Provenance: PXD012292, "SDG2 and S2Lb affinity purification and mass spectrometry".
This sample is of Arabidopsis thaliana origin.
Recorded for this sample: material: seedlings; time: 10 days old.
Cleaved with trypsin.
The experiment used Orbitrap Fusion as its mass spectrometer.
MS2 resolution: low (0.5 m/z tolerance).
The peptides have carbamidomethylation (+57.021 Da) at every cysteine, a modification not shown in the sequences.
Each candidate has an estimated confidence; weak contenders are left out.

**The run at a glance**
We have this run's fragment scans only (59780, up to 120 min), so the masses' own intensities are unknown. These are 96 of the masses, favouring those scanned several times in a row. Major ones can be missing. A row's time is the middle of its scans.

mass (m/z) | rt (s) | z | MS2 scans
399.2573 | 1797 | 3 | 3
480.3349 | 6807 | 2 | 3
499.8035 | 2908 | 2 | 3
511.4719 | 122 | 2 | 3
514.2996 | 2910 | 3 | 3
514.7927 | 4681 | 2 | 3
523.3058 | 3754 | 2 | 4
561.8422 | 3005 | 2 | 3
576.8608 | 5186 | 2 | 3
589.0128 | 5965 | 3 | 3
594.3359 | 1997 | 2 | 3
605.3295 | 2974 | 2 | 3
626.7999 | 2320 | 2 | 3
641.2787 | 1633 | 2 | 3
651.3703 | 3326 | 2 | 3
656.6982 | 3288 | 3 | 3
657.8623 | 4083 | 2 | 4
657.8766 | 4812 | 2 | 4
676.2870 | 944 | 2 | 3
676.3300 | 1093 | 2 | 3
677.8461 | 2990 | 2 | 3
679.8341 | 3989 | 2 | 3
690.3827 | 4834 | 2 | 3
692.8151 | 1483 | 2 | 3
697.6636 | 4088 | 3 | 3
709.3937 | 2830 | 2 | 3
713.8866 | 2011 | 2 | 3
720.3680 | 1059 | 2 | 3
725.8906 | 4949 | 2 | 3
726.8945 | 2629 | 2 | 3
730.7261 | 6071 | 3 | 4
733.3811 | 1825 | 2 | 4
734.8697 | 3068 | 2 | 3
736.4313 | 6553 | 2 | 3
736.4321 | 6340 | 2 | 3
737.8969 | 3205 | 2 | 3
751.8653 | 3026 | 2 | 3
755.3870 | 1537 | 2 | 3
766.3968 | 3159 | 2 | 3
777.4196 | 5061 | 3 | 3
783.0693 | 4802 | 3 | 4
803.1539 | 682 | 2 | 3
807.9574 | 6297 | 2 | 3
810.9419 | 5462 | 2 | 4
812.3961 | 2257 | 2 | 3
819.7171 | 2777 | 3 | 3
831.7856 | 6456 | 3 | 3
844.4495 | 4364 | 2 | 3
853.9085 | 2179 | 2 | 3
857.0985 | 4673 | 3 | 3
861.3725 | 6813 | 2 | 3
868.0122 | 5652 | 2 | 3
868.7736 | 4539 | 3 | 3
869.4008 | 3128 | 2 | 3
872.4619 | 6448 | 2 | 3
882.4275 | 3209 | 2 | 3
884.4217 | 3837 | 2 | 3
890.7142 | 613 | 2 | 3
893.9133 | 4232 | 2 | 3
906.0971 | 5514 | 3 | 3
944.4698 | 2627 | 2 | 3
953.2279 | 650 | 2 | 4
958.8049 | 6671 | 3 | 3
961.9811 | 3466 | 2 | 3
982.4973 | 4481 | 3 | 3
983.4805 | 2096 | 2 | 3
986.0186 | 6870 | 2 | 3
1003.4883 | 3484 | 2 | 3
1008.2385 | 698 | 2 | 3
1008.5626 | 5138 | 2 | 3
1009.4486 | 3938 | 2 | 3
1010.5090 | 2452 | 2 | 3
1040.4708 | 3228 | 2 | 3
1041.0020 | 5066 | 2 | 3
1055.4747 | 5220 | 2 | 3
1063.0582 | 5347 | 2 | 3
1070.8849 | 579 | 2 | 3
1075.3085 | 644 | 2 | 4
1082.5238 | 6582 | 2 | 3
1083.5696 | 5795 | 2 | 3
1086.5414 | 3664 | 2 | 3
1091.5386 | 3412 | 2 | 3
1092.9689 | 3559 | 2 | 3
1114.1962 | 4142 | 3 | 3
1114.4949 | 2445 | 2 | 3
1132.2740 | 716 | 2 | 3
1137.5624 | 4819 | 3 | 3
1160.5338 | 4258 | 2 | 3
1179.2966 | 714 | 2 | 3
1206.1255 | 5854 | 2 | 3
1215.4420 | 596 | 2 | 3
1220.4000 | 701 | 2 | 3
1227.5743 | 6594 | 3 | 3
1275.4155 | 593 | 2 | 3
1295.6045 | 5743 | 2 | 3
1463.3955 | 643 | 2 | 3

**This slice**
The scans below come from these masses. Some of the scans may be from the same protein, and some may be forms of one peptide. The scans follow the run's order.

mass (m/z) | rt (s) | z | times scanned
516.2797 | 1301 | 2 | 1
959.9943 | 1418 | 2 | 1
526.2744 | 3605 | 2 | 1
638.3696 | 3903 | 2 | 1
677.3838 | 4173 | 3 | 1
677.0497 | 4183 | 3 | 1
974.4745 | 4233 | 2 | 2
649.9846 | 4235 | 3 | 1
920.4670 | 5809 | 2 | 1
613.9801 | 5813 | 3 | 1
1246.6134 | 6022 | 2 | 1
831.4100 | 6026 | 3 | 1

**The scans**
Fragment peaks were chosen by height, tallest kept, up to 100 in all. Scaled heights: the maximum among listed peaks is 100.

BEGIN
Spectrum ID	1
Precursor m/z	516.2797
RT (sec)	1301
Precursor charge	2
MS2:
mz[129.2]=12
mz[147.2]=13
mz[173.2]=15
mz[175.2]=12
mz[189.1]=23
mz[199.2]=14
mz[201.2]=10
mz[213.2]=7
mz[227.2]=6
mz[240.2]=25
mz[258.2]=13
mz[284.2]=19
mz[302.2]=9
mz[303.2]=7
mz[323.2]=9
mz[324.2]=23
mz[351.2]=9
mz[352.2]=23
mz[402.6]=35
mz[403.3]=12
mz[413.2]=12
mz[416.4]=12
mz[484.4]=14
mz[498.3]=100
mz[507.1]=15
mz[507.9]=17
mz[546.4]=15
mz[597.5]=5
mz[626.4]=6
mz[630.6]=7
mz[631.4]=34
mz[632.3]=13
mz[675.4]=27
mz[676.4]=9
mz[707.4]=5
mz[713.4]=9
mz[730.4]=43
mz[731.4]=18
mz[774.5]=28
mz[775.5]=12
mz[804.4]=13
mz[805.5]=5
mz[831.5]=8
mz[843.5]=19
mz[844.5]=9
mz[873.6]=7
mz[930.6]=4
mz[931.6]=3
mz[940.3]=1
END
Ion assignments: 147.2 y(1) +K, 413.2 y(3) +HE, 484.4 y(4) +A, 631.4 y(5) +F, 730.4 y(6) +V, 843.5 y(7) +I, 930.6 y(8) +S, 189.1 b(2) +TS, 302.2 b(3) +I, 129.2 y(1)-18, 258.2 y(2)-18, 713.4 y(6)-17, 284.2 b(3)-18, 632.3 y(5) iso1, 731.4 y(6) iso1, 844.5 y(7) iso1, 931.6 y(8) iso1
Best hit: TSIVFAHEK
Conf.: 0.99
Source protein: Arogenate dehydratase 3, chloroplastic (ADT3, Q9ZUY3) (or a close relative)

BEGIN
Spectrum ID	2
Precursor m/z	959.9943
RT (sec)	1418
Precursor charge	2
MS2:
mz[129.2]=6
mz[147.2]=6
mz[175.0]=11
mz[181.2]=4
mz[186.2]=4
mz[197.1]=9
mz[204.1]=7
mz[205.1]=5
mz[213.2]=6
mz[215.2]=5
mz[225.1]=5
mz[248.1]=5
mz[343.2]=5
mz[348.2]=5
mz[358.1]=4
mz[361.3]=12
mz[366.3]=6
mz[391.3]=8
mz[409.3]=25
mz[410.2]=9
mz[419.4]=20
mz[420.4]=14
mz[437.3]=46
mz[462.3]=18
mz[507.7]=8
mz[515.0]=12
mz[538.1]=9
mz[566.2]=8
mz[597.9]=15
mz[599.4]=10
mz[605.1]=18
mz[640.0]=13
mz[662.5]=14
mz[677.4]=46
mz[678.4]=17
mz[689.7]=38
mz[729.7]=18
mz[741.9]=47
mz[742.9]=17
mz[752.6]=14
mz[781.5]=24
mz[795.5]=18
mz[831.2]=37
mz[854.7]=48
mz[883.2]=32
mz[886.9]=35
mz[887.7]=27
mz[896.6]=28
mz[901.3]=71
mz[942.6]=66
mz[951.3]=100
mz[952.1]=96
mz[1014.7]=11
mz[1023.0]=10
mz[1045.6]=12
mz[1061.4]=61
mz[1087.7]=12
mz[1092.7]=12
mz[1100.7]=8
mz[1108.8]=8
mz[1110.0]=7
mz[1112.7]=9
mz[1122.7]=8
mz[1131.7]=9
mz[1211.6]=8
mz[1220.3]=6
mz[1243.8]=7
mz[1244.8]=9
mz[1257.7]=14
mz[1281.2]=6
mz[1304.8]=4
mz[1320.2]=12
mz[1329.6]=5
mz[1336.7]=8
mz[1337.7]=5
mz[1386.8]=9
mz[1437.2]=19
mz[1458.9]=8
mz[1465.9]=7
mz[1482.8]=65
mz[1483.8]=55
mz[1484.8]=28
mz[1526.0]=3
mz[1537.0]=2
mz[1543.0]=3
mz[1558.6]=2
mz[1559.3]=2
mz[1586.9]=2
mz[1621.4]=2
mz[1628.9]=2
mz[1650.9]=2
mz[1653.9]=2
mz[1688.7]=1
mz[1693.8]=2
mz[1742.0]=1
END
Ion assignments: 147.2 y(1) +K, 248.1 y(2) +T, 361.3 y(3) +L, 462.3 y(4) +T, 599.4 y(5) +H, 1087.7 y(9), 1257.7 y(11) +GL, 1482.8 y(13) +PQ, 741.9 y(13)(2+), 213.2 b(2) +VI, 437.3 b(4) +SH, 662.5 b(6) +PQ, 729.7 b(13)(2+), 1558.6 b(14) +T, 886.9 b(16)(2+) +LT, 129.2 y(1)-18, 343.2 y(3)-18, 1465.9 y(13)-17, 1688.7 y(15)-18, 419.4 b(4)-18, 1014.7 b(10)-17, 1653.9 b(15)-18, 409.3 a(4), 951.3 prec-18(2+), 1483.8 y(13) iso1
Best hit: VISHPQGLAQCEHTLTK
Conf.: 0.99
Source protein: Arogenate dehydratase 3, chloroplastic (ADT3, Q9ZUY3) (or a close relative)

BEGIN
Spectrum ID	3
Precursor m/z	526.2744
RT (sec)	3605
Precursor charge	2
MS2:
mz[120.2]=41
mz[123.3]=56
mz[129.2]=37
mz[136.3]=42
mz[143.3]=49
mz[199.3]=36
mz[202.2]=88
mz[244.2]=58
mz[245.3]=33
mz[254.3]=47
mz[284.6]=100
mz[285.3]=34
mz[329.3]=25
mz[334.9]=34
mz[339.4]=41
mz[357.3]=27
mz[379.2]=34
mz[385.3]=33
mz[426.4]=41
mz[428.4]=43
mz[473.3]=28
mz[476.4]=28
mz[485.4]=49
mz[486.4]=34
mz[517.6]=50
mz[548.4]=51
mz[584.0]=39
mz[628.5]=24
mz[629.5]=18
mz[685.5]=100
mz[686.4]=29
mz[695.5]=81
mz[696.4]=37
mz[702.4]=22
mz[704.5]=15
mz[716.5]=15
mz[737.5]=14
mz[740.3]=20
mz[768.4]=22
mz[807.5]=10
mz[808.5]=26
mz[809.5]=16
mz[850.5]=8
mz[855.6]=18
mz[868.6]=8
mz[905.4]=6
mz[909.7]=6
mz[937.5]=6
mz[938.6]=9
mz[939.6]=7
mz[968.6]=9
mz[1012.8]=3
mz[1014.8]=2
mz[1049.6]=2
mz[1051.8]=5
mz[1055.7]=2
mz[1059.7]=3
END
Ion assignments: 284.6 y(5)(2+), 695.5 y(6) +Q, 808.5 y(7) +L, 244.2 b(2) +QD, 357.3 b(3) +L, 485.4 b(4) +Q, 129.2 y(1)-18, 329.3 a(3), 517.6 prec-18(2+), 136.3 imm Y, 696.4 y(6) iso1, 809.5 y(7) iso1
Best hit: QDLQVASYK
Conf.: 0.85
Source protein: Putative pectate lyase 21 (At5g55720, Q9FM66)

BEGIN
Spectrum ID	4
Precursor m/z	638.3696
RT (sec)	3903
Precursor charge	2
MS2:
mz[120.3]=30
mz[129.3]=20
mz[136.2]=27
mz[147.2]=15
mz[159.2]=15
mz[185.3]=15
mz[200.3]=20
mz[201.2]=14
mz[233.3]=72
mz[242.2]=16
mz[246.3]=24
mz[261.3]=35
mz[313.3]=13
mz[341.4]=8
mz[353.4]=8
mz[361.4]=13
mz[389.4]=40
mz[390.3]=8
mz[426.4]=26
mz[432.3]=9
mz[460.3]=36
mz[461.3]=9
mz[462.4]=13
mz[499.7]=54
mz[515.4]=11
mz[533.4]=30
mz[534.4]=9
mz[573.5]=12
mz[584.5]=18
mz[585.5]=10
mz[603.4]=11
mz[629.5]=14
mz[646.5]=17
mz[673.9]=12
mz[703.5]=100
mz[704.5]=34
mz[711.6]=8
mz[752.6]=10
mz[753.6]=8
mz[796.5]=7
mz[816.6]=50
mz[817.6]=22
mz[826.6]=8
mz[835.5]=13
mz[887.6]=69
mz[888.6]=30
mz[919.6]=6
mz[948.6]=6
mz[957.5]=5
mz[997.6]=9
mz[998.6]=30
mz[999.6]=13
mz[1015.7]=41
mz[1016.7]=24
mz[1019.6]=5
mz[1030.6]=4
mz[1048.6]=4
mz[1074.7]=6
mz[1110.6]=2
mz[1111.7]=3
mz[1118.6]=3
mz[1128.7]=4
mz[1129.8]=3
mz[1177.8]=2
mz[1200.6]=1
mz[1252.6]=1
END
Ion assignments: 147.2 y(1) +K, 246.3 y(2) +V, 462.4 y(4) +TD, 533.4 y(5) +A, 646.5 y(6) +L, 703.5 y(7) +G, 816.6 y(8) +I, 887.6 y(9) +A, 1015.7 y(10) +Q, 1128.7 y(11) +L, 261.3 b(2) +FL, 389.4 b(3) +Q, 460.3 b(4) +A, 573.5 b(5) +I, 1030.6 b(10), 515.4 y(5)-18, 997.6 y(10)-18, 796.5 b(8)-18, 233.3 a(2), 432.3 a(4), 361.4 a(3) or y(3), 629.5 prec-18(2+), 390.3 b(3) iso1, 461.3 b(4) iso1, 534.4 y(5) iso1, 704.5 y(7) iso1, 817.6 y(8) iso1, 888.6 y(9) iso1, 1016.7 y(10) iso1
Best hit: FLQAIGLATDVK
Conf.: 0.99
Source protein: Palmitoyl-monogalactosyldiacylglycerol delta-7 desaturase, chloroplastic (ADS3, Q949X0)

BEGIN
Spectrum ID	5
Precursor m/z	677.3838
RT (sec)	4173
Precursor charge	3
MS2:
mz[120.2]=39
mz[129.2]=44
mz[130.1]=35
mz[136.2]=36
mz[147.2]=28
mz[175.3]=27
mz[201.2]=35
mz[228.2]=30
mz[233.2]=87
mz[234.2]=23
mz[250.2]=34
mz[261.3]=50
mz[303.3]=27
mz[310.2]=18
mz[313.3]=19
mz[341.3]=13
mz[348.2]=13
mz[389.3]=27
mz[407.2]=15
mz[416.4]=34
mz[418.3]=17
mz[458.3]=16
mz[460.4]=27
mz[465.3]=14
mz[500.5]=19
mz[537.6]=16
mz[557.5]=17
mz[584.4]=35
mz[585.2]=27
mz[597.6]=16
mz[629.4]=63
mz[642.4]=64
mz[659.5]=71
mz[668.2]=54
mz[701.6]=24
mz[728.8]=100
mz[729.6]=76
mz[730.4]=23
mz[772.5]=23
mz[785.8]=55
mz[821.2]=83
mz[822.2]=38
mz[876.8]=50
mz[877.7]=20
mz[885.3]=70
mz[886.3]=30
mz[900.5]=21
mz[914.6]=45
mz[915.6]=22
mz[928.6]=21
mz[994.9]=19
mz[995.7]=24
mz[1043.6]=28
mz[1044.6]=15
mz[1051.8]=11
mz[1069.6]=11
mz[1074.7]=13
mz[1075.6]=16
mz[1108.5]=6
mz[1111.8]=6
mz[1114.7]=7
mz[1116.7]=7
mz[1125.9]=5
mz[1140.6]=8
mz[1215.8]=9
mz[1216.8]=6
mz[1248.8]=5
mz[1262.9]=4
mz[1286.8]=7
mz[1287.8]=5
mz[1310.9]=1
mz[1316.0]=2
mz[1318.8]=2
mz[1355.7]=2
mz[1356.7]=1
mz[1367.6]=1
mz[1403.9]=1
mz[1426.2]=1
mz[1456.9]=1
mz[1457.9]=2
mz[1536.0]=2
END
Ion assignments: 147.2 y(1) +K, 659.5 y(6), 772.5 y(7) +L, 900.5 y(8) +K, 500.5 y(9)(2+) +V, 1114.7 y(10) +D, 1215.8 y(11) +T, 1286.8 y(12) +A, 1456.9 y(14) +GL, 728.8 y(14)(2+), 785.8 y(15)(2+) +I, 821.2 y(16)(2+) +A, 885.3 y(17)(2+) +Q, 261.3 b(2) +FL, 389.3 b(3) +Q, 460.4 b(4) +A, 629.4 b(12)(2+), 129.2 y(1)-18, 1111.8 b(11)-18, 233.2 a(2), 458.3 b(9)(2+) or y(4)-17, 120.2 imm F, 1216.8 y(11) iso1, 1287.8 y(12) iso1
Best hit: FLQAIGLATDVKLPSEAQK isolated at M+1
Conf.: 0.99
Source protein: Palmitoyl-monogalactosyldiacylglycerol delta-7 desaturase, chloroplastic (ADS3, Q949X0)

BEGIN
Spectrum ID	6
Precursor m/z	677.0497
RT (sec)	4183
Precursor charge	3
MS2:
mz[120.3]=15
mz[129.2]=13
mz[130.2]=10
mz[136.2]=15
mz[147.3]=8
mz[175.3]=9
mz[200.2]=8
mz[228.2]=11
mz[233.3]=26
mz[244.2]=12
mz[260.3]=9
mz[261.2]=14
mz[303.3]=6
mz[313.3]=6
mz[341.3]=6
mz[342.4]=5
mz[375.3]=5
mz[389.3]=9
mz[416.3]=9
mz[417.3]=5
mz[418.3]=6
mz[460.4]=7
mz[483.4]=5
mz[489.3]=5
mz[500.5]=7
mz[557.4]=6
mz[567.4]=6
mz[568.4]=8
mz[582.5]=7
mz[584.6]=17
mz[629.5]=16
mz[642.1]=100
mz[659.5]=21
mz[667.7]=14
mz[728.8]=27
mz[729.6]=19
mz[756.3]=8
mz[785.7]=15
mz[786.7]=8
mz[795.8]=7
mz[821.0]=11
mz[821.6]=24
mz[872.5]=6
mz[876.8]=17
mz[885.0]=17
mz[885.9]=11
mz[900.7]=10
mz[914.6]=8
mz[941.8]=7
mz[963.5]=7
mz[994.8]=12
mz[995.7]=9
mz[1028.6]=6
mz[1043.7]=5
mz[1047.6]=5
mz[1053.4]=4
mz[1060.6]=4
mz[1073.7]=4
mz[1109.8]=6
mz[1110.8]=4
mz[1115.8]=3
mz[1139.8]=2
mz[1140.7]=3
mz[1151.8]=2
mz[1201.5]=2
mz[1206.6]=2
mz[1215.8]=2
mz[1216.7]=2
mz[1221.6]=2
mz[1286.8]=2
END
Relative to scan 4, this peptide measures about 753.40 Da heavier. The peaks in common include scan 4's b(2), b(3), b(4) and y(1). Shifted by that mass: that scan's y(4) to 1215.8 (y(11) here), y(5) to 1286.8 (y(12) here).
Ion assignments: 147.3 y(1) +K, 659.5 y(6), 900.7 y(8) +KL, 500.5 y(9)(2+) +V, 1215.8 y(11) +TD, 1286.8 y(12) +A, 728.8 y(14)(2+) +GL, 785.7 y(15)(2+) +I, 821.0 y(16)(2+) +A, 885.0 y(17)(2+) +Q, 941.8 y(18)(2+) +L, 261.2 b(2) +FL, 389.3 b(3) +Q, 460.4 b(4) +A, 629.5 b(12)(2+), 129.2 y(1)-18, 233.3 a(2), 120.3 imm F, 1216.7 y(11) iso1
Best hit: FLQAIGLATDVKLPSEAQK
Conf.: 0.99
Source protein: Palmitoyl-monogalactosyldiacylglycerol delta-7 desaturase, chloroplastic (ADS3, Q949X0)

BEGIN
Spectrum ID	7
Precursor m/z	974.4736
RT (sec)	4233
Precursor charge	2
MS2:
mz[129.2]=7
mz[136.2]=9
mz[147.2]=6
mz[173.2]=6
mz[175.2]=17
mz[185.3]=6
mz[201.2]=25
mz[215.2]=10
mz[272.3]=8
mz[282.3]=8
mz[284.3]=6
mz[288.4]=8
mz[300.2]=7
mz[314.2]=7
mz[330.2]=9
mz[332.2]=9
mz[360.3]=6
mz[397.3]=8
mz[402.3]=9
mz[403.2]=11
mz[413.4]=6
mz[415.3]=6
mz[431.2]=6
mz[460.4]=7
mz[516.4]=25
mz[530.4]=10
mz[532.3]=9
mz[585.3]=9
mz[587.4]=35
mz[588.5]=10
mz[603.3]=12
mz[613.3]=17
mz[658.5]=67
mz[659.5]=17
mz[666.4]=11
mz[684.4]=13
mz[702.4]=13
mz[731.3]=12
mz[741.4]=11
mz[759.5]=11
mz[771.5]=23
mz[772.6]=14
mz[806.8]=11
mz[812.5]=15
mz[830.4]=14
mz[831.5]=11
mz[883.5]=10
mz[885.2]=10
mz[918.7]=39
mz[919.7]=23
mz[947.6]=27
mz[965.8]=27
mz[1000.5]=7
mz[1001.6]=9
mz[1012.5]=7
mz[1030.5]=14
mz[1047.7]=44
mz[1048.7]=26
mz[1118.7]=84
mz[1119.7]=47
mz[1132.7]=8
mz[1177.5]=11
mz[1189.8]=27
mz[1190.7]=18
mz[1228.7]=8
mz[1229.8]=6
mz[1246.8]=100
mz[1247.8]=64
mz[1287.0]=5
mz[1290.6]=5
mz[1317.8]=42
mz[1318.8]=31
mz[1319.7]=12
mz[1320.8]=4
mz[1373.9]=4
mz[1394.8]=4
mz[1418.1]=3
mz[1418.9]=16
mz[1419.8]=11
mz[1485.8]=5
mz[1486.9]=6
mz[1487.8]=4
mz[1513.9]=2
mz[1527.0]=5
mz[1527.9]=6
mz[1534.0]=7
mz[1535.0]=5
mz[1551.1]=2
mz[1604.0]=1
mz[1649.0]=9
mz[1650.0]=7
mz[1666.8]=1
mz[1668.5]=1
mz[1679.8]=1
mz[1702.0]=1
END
Ion assignments: 175.2 y(1) +R, 288.4 y(2) +I, 402.3 y(3) +N, 516.4 y(4) +N, 587.4 y(5) +A, 658.5 y(6) +A, 771.5 y(7) +I, 918.7 y(8) +F, 1047.7 y(9) +E, 1118.7 y(10) +A, 1189.8 y(11) +A, 1246.8 y(12) +G, 1317.8 y(13) +A, 1418.9 y(14) +T, 1534.0 y(15) +D, 1649.0 y(16) +D, 201.2 b(2) +EA, 300.2 b(3) +V, 415.3 b(4) +D, 530.4 b(5) +D, 702.4 b(7) +TA, 759.5 b(8) +G, 830.4 b(9) +A, 1030.5 b(11) +AE, 1177.5 b(12) +F, 1290.6 b(13) +I, 1228.7 y(12)-18, 282.3 b(3)-18, 397.3 b(4)-18, 613.3 b(6)-18, 684.4 b(7)-18, 741.4 b(8)-18, 812.5 b(9)-18, 883.5 b(10)-18, 1012.5 b(11)-18, 173.2 a(2), 272.3 a(3), 603.3 a(6), 965.8 prec-18(2+), 588.5 y(5) iso1, 772.6 y(7) iso1, 919.7 y(8) iso1, 1048.7 y(9) iso1, 1119.7 y(10) iso1, 1190.7 y(11) iso1, 1229.8 y(12)-18 iso1, 1247.8 y(12) iso1, 1318.8 y(13) iso1, 1419.8 y(14) iso1, 1535.0 y(15) iso1, 1650.0 y(16) iso1
Best hit: EAVDDTAGAAEFIAANNIR
Conf.: 0.99
Source protein: Arogenate dehydratase 3, chloroplastic (ADT3, Q9ZUY3)

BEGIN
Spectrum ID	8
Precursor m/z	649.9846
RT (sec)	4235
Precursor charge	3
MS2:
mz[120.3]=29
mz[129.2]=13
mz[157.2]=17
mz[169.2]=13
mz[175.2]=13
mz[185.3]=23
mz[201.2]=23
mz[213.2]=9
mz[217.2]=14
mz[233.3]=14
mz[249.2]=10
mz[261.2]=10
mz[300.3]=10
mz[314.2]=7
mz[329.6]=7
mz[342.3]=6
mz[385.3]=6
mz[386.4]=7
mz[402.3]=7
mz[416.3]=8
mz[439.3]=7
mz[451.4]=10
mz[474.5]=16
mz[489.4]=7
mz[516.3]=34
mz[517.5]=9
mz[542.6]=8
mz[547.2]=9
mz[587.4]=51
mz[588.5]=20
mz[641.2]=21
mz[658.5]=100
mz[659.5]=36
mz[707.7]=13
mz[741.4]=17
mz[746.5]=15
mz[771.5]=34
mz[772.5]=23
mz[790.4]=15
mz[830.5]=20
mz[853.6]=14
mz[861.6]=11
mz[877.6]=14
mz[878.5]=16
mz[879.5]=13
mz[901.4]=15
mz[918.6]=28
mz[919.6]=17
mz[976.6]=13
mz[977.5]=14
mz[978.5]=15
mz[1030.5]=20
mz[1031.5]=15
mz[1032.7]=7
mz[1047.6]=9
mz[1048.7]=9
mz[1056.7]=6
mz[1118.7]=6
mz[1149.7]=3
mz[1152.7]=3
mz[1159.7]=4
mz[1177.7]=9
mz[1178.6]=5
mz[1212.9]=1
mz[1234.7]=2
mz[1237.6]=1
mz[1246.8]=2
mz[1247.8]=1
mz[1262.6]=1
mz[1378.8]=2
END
The same neutral mass as scan 7, in a different charge state and at about the same time. Recurring here: that scan's y(4), y(5), y(6), y(7), y(8), y(9), y(10) and y(12).
Ion assignments: 175.2 y(1) +R, 402.3 y(3) +NI, 516.3 y(4) +N, 587.4 y(5) +A, 658.5 y(6) +A, 771.5 y(7) +I, 386.4 y(7)(2+), 918.6 y(8) +F, 1047.6 y(9) +E, 1118.7 y(10) +A, 1246.8 y(12) +GA, 201.2 b(2) +EA, 300.3 b(3) +V, 830.5 b(9), 901.4 b(10) +A, 451.4 b(10)(2+), 1030.5 b(11) +E, 1177.7 b(12) +F, 157.2 y(1)-18, 385.3 y(3)-17, 741.4 b(8)-18, 1159.7 b(12)-18, 878.5 b(18)-18(2+), 120.3 imm F, 517.5 y(4) iso1, 588.5 y(5) iso1, 919.6 y(8) iso1, 1031.5 b(11) iso1, 1178.6 b(12) iso1, 1247.8 y(12) iso1
Best hit: EAVDDTAGAAEFIAANNIR
Conf.: 0.99
Source protein: Arogenate dehydratase 3, chloroplastic (ADT3, Q9ZUY3)

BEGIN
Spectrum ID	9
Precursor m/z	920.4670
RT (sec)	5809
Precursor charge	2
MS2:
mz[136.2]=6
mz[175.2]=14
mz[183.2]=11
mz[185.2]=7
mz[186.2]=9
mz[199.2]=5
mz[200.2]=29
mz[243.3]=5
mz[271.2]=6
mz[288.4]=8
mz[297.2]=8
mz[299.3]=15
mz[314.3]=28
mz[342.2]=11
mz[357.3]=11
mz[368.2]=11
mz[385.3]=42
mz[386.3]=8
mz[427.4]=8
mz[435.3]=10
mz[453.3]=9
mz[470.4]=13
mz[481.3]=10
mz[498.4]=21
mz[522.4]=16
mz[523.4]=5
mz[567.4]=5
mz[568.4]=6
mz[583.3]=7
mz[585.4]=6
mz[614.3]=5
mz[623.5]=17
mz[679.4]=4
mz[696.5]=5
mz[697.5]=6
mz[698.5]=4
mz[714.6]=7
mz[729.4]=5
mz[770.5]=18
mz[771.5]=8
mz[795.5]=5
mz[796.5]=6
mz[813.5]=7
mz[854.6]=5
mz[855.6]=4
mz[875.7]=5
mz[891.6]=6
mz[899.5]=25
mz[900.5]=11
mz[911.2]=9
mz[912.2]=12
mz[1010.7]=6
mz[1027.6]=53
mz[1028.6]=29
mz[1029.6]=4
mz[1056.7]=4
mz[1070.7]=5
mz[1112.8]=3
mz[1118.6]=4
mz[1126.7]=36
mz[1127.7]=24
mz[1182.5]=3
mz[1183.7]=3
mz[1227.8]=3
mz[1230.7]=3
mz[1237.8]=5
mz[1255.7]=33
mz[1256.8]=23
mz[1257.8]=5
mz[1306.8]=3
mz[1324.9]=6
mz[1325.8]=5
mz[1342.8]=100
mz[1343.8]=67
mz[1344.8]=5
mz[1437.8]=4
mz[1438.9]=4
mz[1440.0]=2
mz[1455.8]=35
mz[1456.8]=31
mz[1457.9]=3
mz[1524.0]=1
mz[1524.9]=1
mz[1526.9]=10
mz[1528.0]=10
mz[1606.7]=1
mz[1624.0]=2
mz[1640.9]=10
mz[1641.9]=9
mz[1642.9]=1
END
Ion assignments: 175.2 y(1) +R, 288.4 y(2) +L, 435.3 y(3) +F, 522.4 y(4) +S, 623.5 y(5) +T, 770.5 y(6) +F, 899.5 y(7) +E, 1027.6 y(8) +Q, 1126.7 y(9) +V, 1255.7 y(10) +E, 1342.8 y(11) +S, 1455.8 y(12) +L, 1526.9 y(13) +A, 1640.9 y(14) +N, 200.2 b(2) +AQ, 314.3 b(3) +N, 385.3 b(4) +A, 498.4 b(5) +L, 585.4 b(6) +S, 813.5 b(8) +EV, 1070.7 b(10) +QE, 271.2 y(2)-17, 1010.7 y(8)-17, 1237.8 y(10)-18, 1324.9 y(11)-18, 1437.8 y(12)-18, 1438.9 y(12)-17, 1624.0 y(14)-17, 183.2 b(2)-17, 297.2 b(3)-17, 368.2 b(4)-17, 481.3 b(5)-17, 567.4 b(6)-18, 568.4 b(6)-17, 696.5 b(7)-18, 697.5 b(7)-17, 795.5 b(8)-18, 796.5 b(8)-17, 357.3 a(4), 470.4 a(5), 386.3 b(4) iso1, 523.4 y(4) iso1, 771.5 y(6) iso1, 900.5 y(7) iso1, 1028.6 y(8) iso1, 1127.7 y(9) iso1, 1256.8 y(10) iso1, 1343.8 y(11) iso1, 1440.0 y(12)-17 iso1, 1456.8 y(12) iso1, 1528.0 y(13) iso1, 1641.9 y(14) iso1
Best hit: AQNALSEVQEFTSFLR
Conf.: 0.99
Source protein: Arogenate dehydratase 3, chloroplastic (ADT3, Q9ZUY3)

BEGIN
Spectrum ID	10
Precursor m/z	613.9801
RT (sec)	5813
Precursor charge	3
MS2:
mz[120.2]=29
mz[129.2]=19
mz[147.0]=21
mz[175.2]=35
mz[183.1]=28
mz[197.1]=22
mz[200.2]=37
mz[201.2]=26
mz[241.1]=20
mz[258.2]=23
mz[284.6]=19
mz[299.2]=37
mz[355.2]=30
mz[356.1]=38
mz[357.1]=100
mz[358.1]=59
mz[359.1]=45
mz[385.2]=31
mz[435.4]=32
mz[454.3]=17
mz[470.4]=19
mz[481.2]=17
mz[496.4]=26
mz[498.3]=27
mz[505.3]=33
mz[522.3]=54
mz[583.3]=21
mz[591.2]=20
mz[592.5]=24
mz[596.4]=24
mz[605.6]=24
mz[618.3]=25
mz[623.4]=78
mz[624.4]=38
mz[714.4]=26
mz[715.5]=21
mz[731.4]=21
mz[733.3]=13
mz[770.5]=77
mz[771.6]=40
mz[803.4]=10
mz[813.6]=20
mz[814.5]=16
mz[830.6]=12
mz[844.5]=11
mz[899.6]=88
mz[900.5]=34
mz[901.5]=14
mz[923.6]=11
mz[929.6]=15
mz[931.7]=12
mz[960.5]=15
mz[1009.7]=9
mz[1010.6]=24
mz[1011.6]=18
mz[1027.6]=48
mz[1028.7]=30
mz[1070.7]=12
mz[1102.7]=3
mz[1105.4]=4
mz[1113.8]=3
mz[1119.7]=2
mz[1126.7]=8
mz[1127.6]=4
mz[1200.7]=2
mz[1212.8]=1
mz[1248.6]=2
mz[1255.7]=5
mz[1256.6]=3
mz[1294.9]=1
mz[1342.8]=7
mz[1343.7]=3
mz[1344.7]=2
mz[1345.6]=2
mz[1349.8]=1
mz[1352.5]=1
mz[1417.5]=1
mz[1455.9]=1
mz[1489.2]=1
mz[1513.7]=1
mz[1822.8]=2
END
The same neutral mass as scan 9, at another charge and at about the same time. Shared peaks include that scan's y(5), y(6), y(7), y(8), y(9), y(10), y(11) and y(12).
Ion assignments: 175.2 y(1) +R, 435.4 y(3) +FL, 522.3 y(4) +S, 623.4 y(5) +T, 770.5 y(6) +F, 899.6 y(7) +E, 1027.6 y(8) +Q, 1126.7 y(9) +V, 1255.7 y(10) +E, 1342.8 y(11) +S, 1455.9 y(12) +L, 200.2 b(2) +AQ, 385.2 b(4) +NA, 498.3 b(5) +L, 714.4 b(7) +SE, 813.6 b(8) +V, 1070.7 b(10) +QE, 183.1 b(2)-17, 923.6 b(9)-18, 470.4 a(5), 505.3 y(4)-17 or y(8)-18(2+), 120.2 imm F, 624.4 y(5) iso1, 771.6 y(6) iso1, 900.5 y(7) iso1, 1028.7 y(8) iso1, 1127.6 y(9) iso1, 1256.6 y(10) iso1, 1343.7 y(11) iso1
Best hit: AQNALSEVQEFTSFLR
Conf.: 0.99
Source protein: Arogenate dehydratase 3, chloroplastic (ADT3, Q9ZUY3)

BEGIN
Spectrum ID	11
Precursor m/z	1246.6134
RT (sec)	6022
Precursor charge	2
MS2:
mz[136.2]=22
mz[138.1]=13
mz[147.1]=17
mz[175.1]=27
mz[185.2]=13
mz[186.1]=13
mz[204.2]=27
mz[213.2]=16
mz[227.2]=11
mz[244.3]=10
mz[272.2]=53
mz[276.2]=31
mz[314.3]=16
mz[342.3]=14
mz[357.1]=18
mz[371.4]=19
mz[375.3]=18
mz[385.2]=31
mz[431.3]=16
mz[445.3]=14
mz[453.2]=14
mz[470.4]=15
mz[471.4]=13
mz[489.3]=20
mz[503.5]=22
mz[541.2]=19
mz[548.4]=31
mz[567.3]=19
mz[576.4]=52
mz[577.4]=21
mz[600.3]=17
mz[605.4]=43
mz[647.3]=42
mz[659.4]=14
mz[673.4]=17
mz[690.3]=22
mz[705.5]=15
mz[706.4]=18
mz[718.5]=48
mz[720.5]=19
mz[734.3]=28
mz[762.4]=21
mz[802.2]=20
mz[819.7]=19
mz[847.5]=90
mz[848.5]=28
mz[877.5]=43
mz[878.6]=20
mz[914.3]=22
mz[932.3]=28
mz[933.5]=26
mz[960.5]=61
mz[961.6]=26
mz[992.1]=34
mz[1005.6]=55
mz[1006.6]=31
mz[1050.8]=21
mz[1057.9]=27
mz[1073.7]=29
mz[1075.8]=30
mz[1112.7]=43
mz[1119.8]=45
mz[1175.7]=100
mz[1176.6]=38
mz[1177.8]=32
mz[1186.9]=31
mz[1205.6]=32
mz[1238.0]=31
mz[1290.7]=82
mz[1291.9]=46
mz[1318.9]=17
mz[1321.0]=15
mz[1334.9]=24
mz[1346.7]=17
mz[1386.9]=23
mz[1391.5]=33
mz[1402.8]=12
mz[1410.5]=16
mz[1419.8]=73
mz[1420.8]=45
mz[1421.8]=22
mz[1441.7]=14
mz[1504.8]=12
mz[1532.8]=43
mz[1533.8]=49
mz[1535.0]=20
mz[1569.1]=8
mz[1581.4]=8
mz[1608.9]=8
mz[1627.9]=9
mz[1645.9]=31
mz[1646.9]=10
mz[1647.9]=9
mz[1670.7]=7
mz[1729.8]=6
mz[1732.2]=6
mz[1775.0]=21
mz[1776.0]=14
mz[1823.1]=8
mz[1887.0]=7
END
Ion assignments: 175.1 y(1) +R, 276.2 y(2) +T, 375.3 y(3) +V, 489.3 y(4) +N, 576.4 y(5) +S, 647.3 y(6) +A, 762.4 y(7) +D, 877.5 y(8) +D, 1005.6 y(9) +Q, 1175.7 y(11) +GI, 1290.7 y(12) +D, 1419.8 y(13) +E, 1532.8 y(14) +L, 1645.9 y(15) +I, 1775.0 y(16) +E, 272.2 b(3) +AAE, 385.2 b(4) +I, 548.4 b(5) +Y, 605.4 b(6) +G, 718.5 b(7) +L, 847.5 b(8) +E, 1073.7 b(10) +IL, 1627.9 y(15)-18, 244.3 a(3), 1238.0 prec-18(2+), 136.2 imm Y, 848.5 b(8) iso1, 878.6 y(8) iso1, 1006.6 y(9) iso1, 1176.6 y(11) iso1, 1291.9 y(12) iso1, 1420.8 y(13) iso1, 1533.8 y(14) iso1, 1646.9 y(15) iso1, 1776.0 y(16) iso1
Best hit: AAEIYGLEILEDGIQDDASNVTR
Conf.: 0.99
Source protein: Arogenate dehydratase 3, chloroplastic (ADT3, Q9ZUY3)

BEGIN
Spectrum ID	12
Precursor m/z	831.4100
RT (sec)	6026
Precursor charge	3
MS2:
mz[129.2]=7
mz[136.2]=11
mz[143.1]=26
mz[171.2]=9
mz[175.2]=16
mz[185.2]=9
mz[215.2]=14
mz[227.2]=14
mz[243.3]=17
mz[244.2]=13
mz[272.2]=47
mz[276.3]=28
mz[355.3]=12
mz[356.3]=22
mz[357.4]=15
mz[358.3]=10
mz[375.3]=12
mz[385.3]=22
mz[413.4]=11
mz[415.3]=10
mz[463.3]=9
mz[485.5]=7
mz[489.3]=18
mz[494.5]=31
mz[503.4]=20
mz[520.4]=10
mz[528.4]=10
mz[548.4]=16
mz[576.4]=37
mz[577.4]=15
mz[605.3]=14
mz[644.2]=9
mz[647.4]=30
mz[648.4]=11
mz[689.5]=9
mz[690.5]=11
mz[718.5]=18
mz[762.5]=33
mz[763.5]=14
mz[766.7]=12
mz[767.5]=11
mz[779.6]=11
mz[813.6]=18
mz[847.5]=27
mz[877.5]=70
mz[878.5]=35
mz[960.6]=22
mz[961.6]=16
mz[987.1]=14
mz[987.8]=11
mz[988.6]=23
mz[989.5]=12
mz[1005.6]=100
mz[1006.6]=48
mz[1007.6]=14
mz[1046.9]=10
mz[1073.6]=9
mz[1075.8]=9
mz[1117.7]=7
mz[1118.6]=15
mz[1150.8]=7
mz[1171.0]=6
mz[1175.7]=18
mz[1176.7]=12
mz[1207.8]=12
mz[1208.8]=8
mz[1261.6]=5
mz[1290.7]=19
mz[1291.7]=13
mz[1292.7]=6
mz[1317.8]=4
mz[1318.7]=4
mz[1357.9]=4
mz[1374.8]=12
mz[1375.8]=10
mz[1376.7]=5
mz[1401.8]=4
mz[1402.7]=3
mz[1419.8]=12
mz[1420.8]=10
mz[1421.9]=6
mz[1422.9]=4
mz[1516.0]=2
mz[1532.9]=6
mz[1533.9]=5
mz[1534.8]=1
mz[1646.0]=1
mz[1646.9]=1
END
The same neutral mass as scan 11, in a different charge state and at about the same time. The peaks in common include scan 11's y(6), y(7), y(8), y(9), y(12), y(13), y(14) and y(15).
Ion assignments: 175.2 y(1) +R, 276.3 y(2) +T, 375.3 y(3) +V, 489.3 y(4) +N, 576.4 y(5) +S, 647.4 y(6) +A, 762.5 y(7) +D, 877.5 y(8) +D, 1005.6 y(9) +Q, 503.4 y(9)(2+), 1118.6 y(10) +I, 1290.7 y(12) +DG, 1419.8 y(13) +E, 1532.9 y(14) +L, 1646.0 y(15) +I, 143.1 b(2) +AA, 272.2 b(3) +E, 385.3 b(4) +I, 548.4 b(5) +Y, 605.3 b(6) +G, 718.5 b(7) +L, 847.5 b(8) +E, 960.6 b(9) +I, 1073.6 b(10) +L, 1317.8 b(12) +ED, 1374.8 b(13) +G, 988.6 y(9)-17, 1401.8 y(13)-18, 1150.8 b(22)-18(2+), 690.5 a(7), 1175.7 y(11) or y(21)(2+), 136.2 imm Y, 577.4 y(5) iso1, 648.4 y(6) iso1, 763.5 y(7) iso1, 878.5 y(8) iso1, 961.6 b(9) iso1, 989.5 y(9)-17 iso1, 1006.6 y(9) iso1, 1291.7 y(12) iso1, 1318.7 b(12) iso1, 1375.8 b(13) iso1, 1420.8 y(13) iso1, 1533.9 y(14) iso1, 1646.9 y(15) iso1
Best hit: AAEIYGLEILEDGIQDDASNVTR
Conf.: 0.99
Source protein: Arogenate dehydratase 3, chloroplastic (ADT3, Q9ZUY3)

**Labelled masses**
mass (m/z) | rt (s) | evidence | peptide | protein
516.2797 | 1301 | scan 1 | TSIVFAHEK | ADT3 (or a close relative)
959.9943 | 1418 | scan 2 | VISHPQGLAQCEHTLTK | ADT3 (or a close relative)
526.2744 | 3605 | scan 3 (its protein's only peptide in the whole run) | QDLQVASYK | At5g55720 (rests on one peptide)
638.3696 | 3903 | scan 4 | FLQAIGLATDVK | ADS3
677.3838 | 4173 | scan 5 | FLQAIGLATDVKLPSEAQK isolated at M+1 | ADS3
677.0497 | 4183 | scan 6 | FLQAIGLATDVKLPSEAQK | ADS3
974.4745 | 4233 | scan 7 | EAVDDTAGAAEFIAANNIR | ADT3
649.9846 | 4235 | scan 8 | EAVDDTAGAAEFIAANNIR | ADT3
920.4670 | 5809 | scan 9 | AQNALSEVQEFTSFLR | ADT3
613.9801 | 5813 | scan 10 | AQNALSEVQEFTSFLR | ADT3
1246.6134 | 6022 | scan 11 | AAEIYGLEILEDGIQDDASNVTR | ADT3
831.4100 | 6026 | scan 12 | AAEIYGLEILEDGIQDDASNVTR | ADT3

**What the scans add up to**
- Scans 1, 2, 7, 8, 9, 10, 11 and 12: 5 peptides of Arogenate dehydratase 3, chloroplastic (ADT3, Q9ZUY3). These scans cover residues 219-235, 243-261, 271-293, 312-320 and 383-398 of its 424 residues. 2 of the peptides could also come from a close relative.
- Scans 4, 5 and 6: 2 peptides of Palmitoyl-monogalactosyldiacylglycerol delta-7 desaturase, chloroplastic (ADS3, Q949X0). These scans cover residues 345-363 of its 371 residues.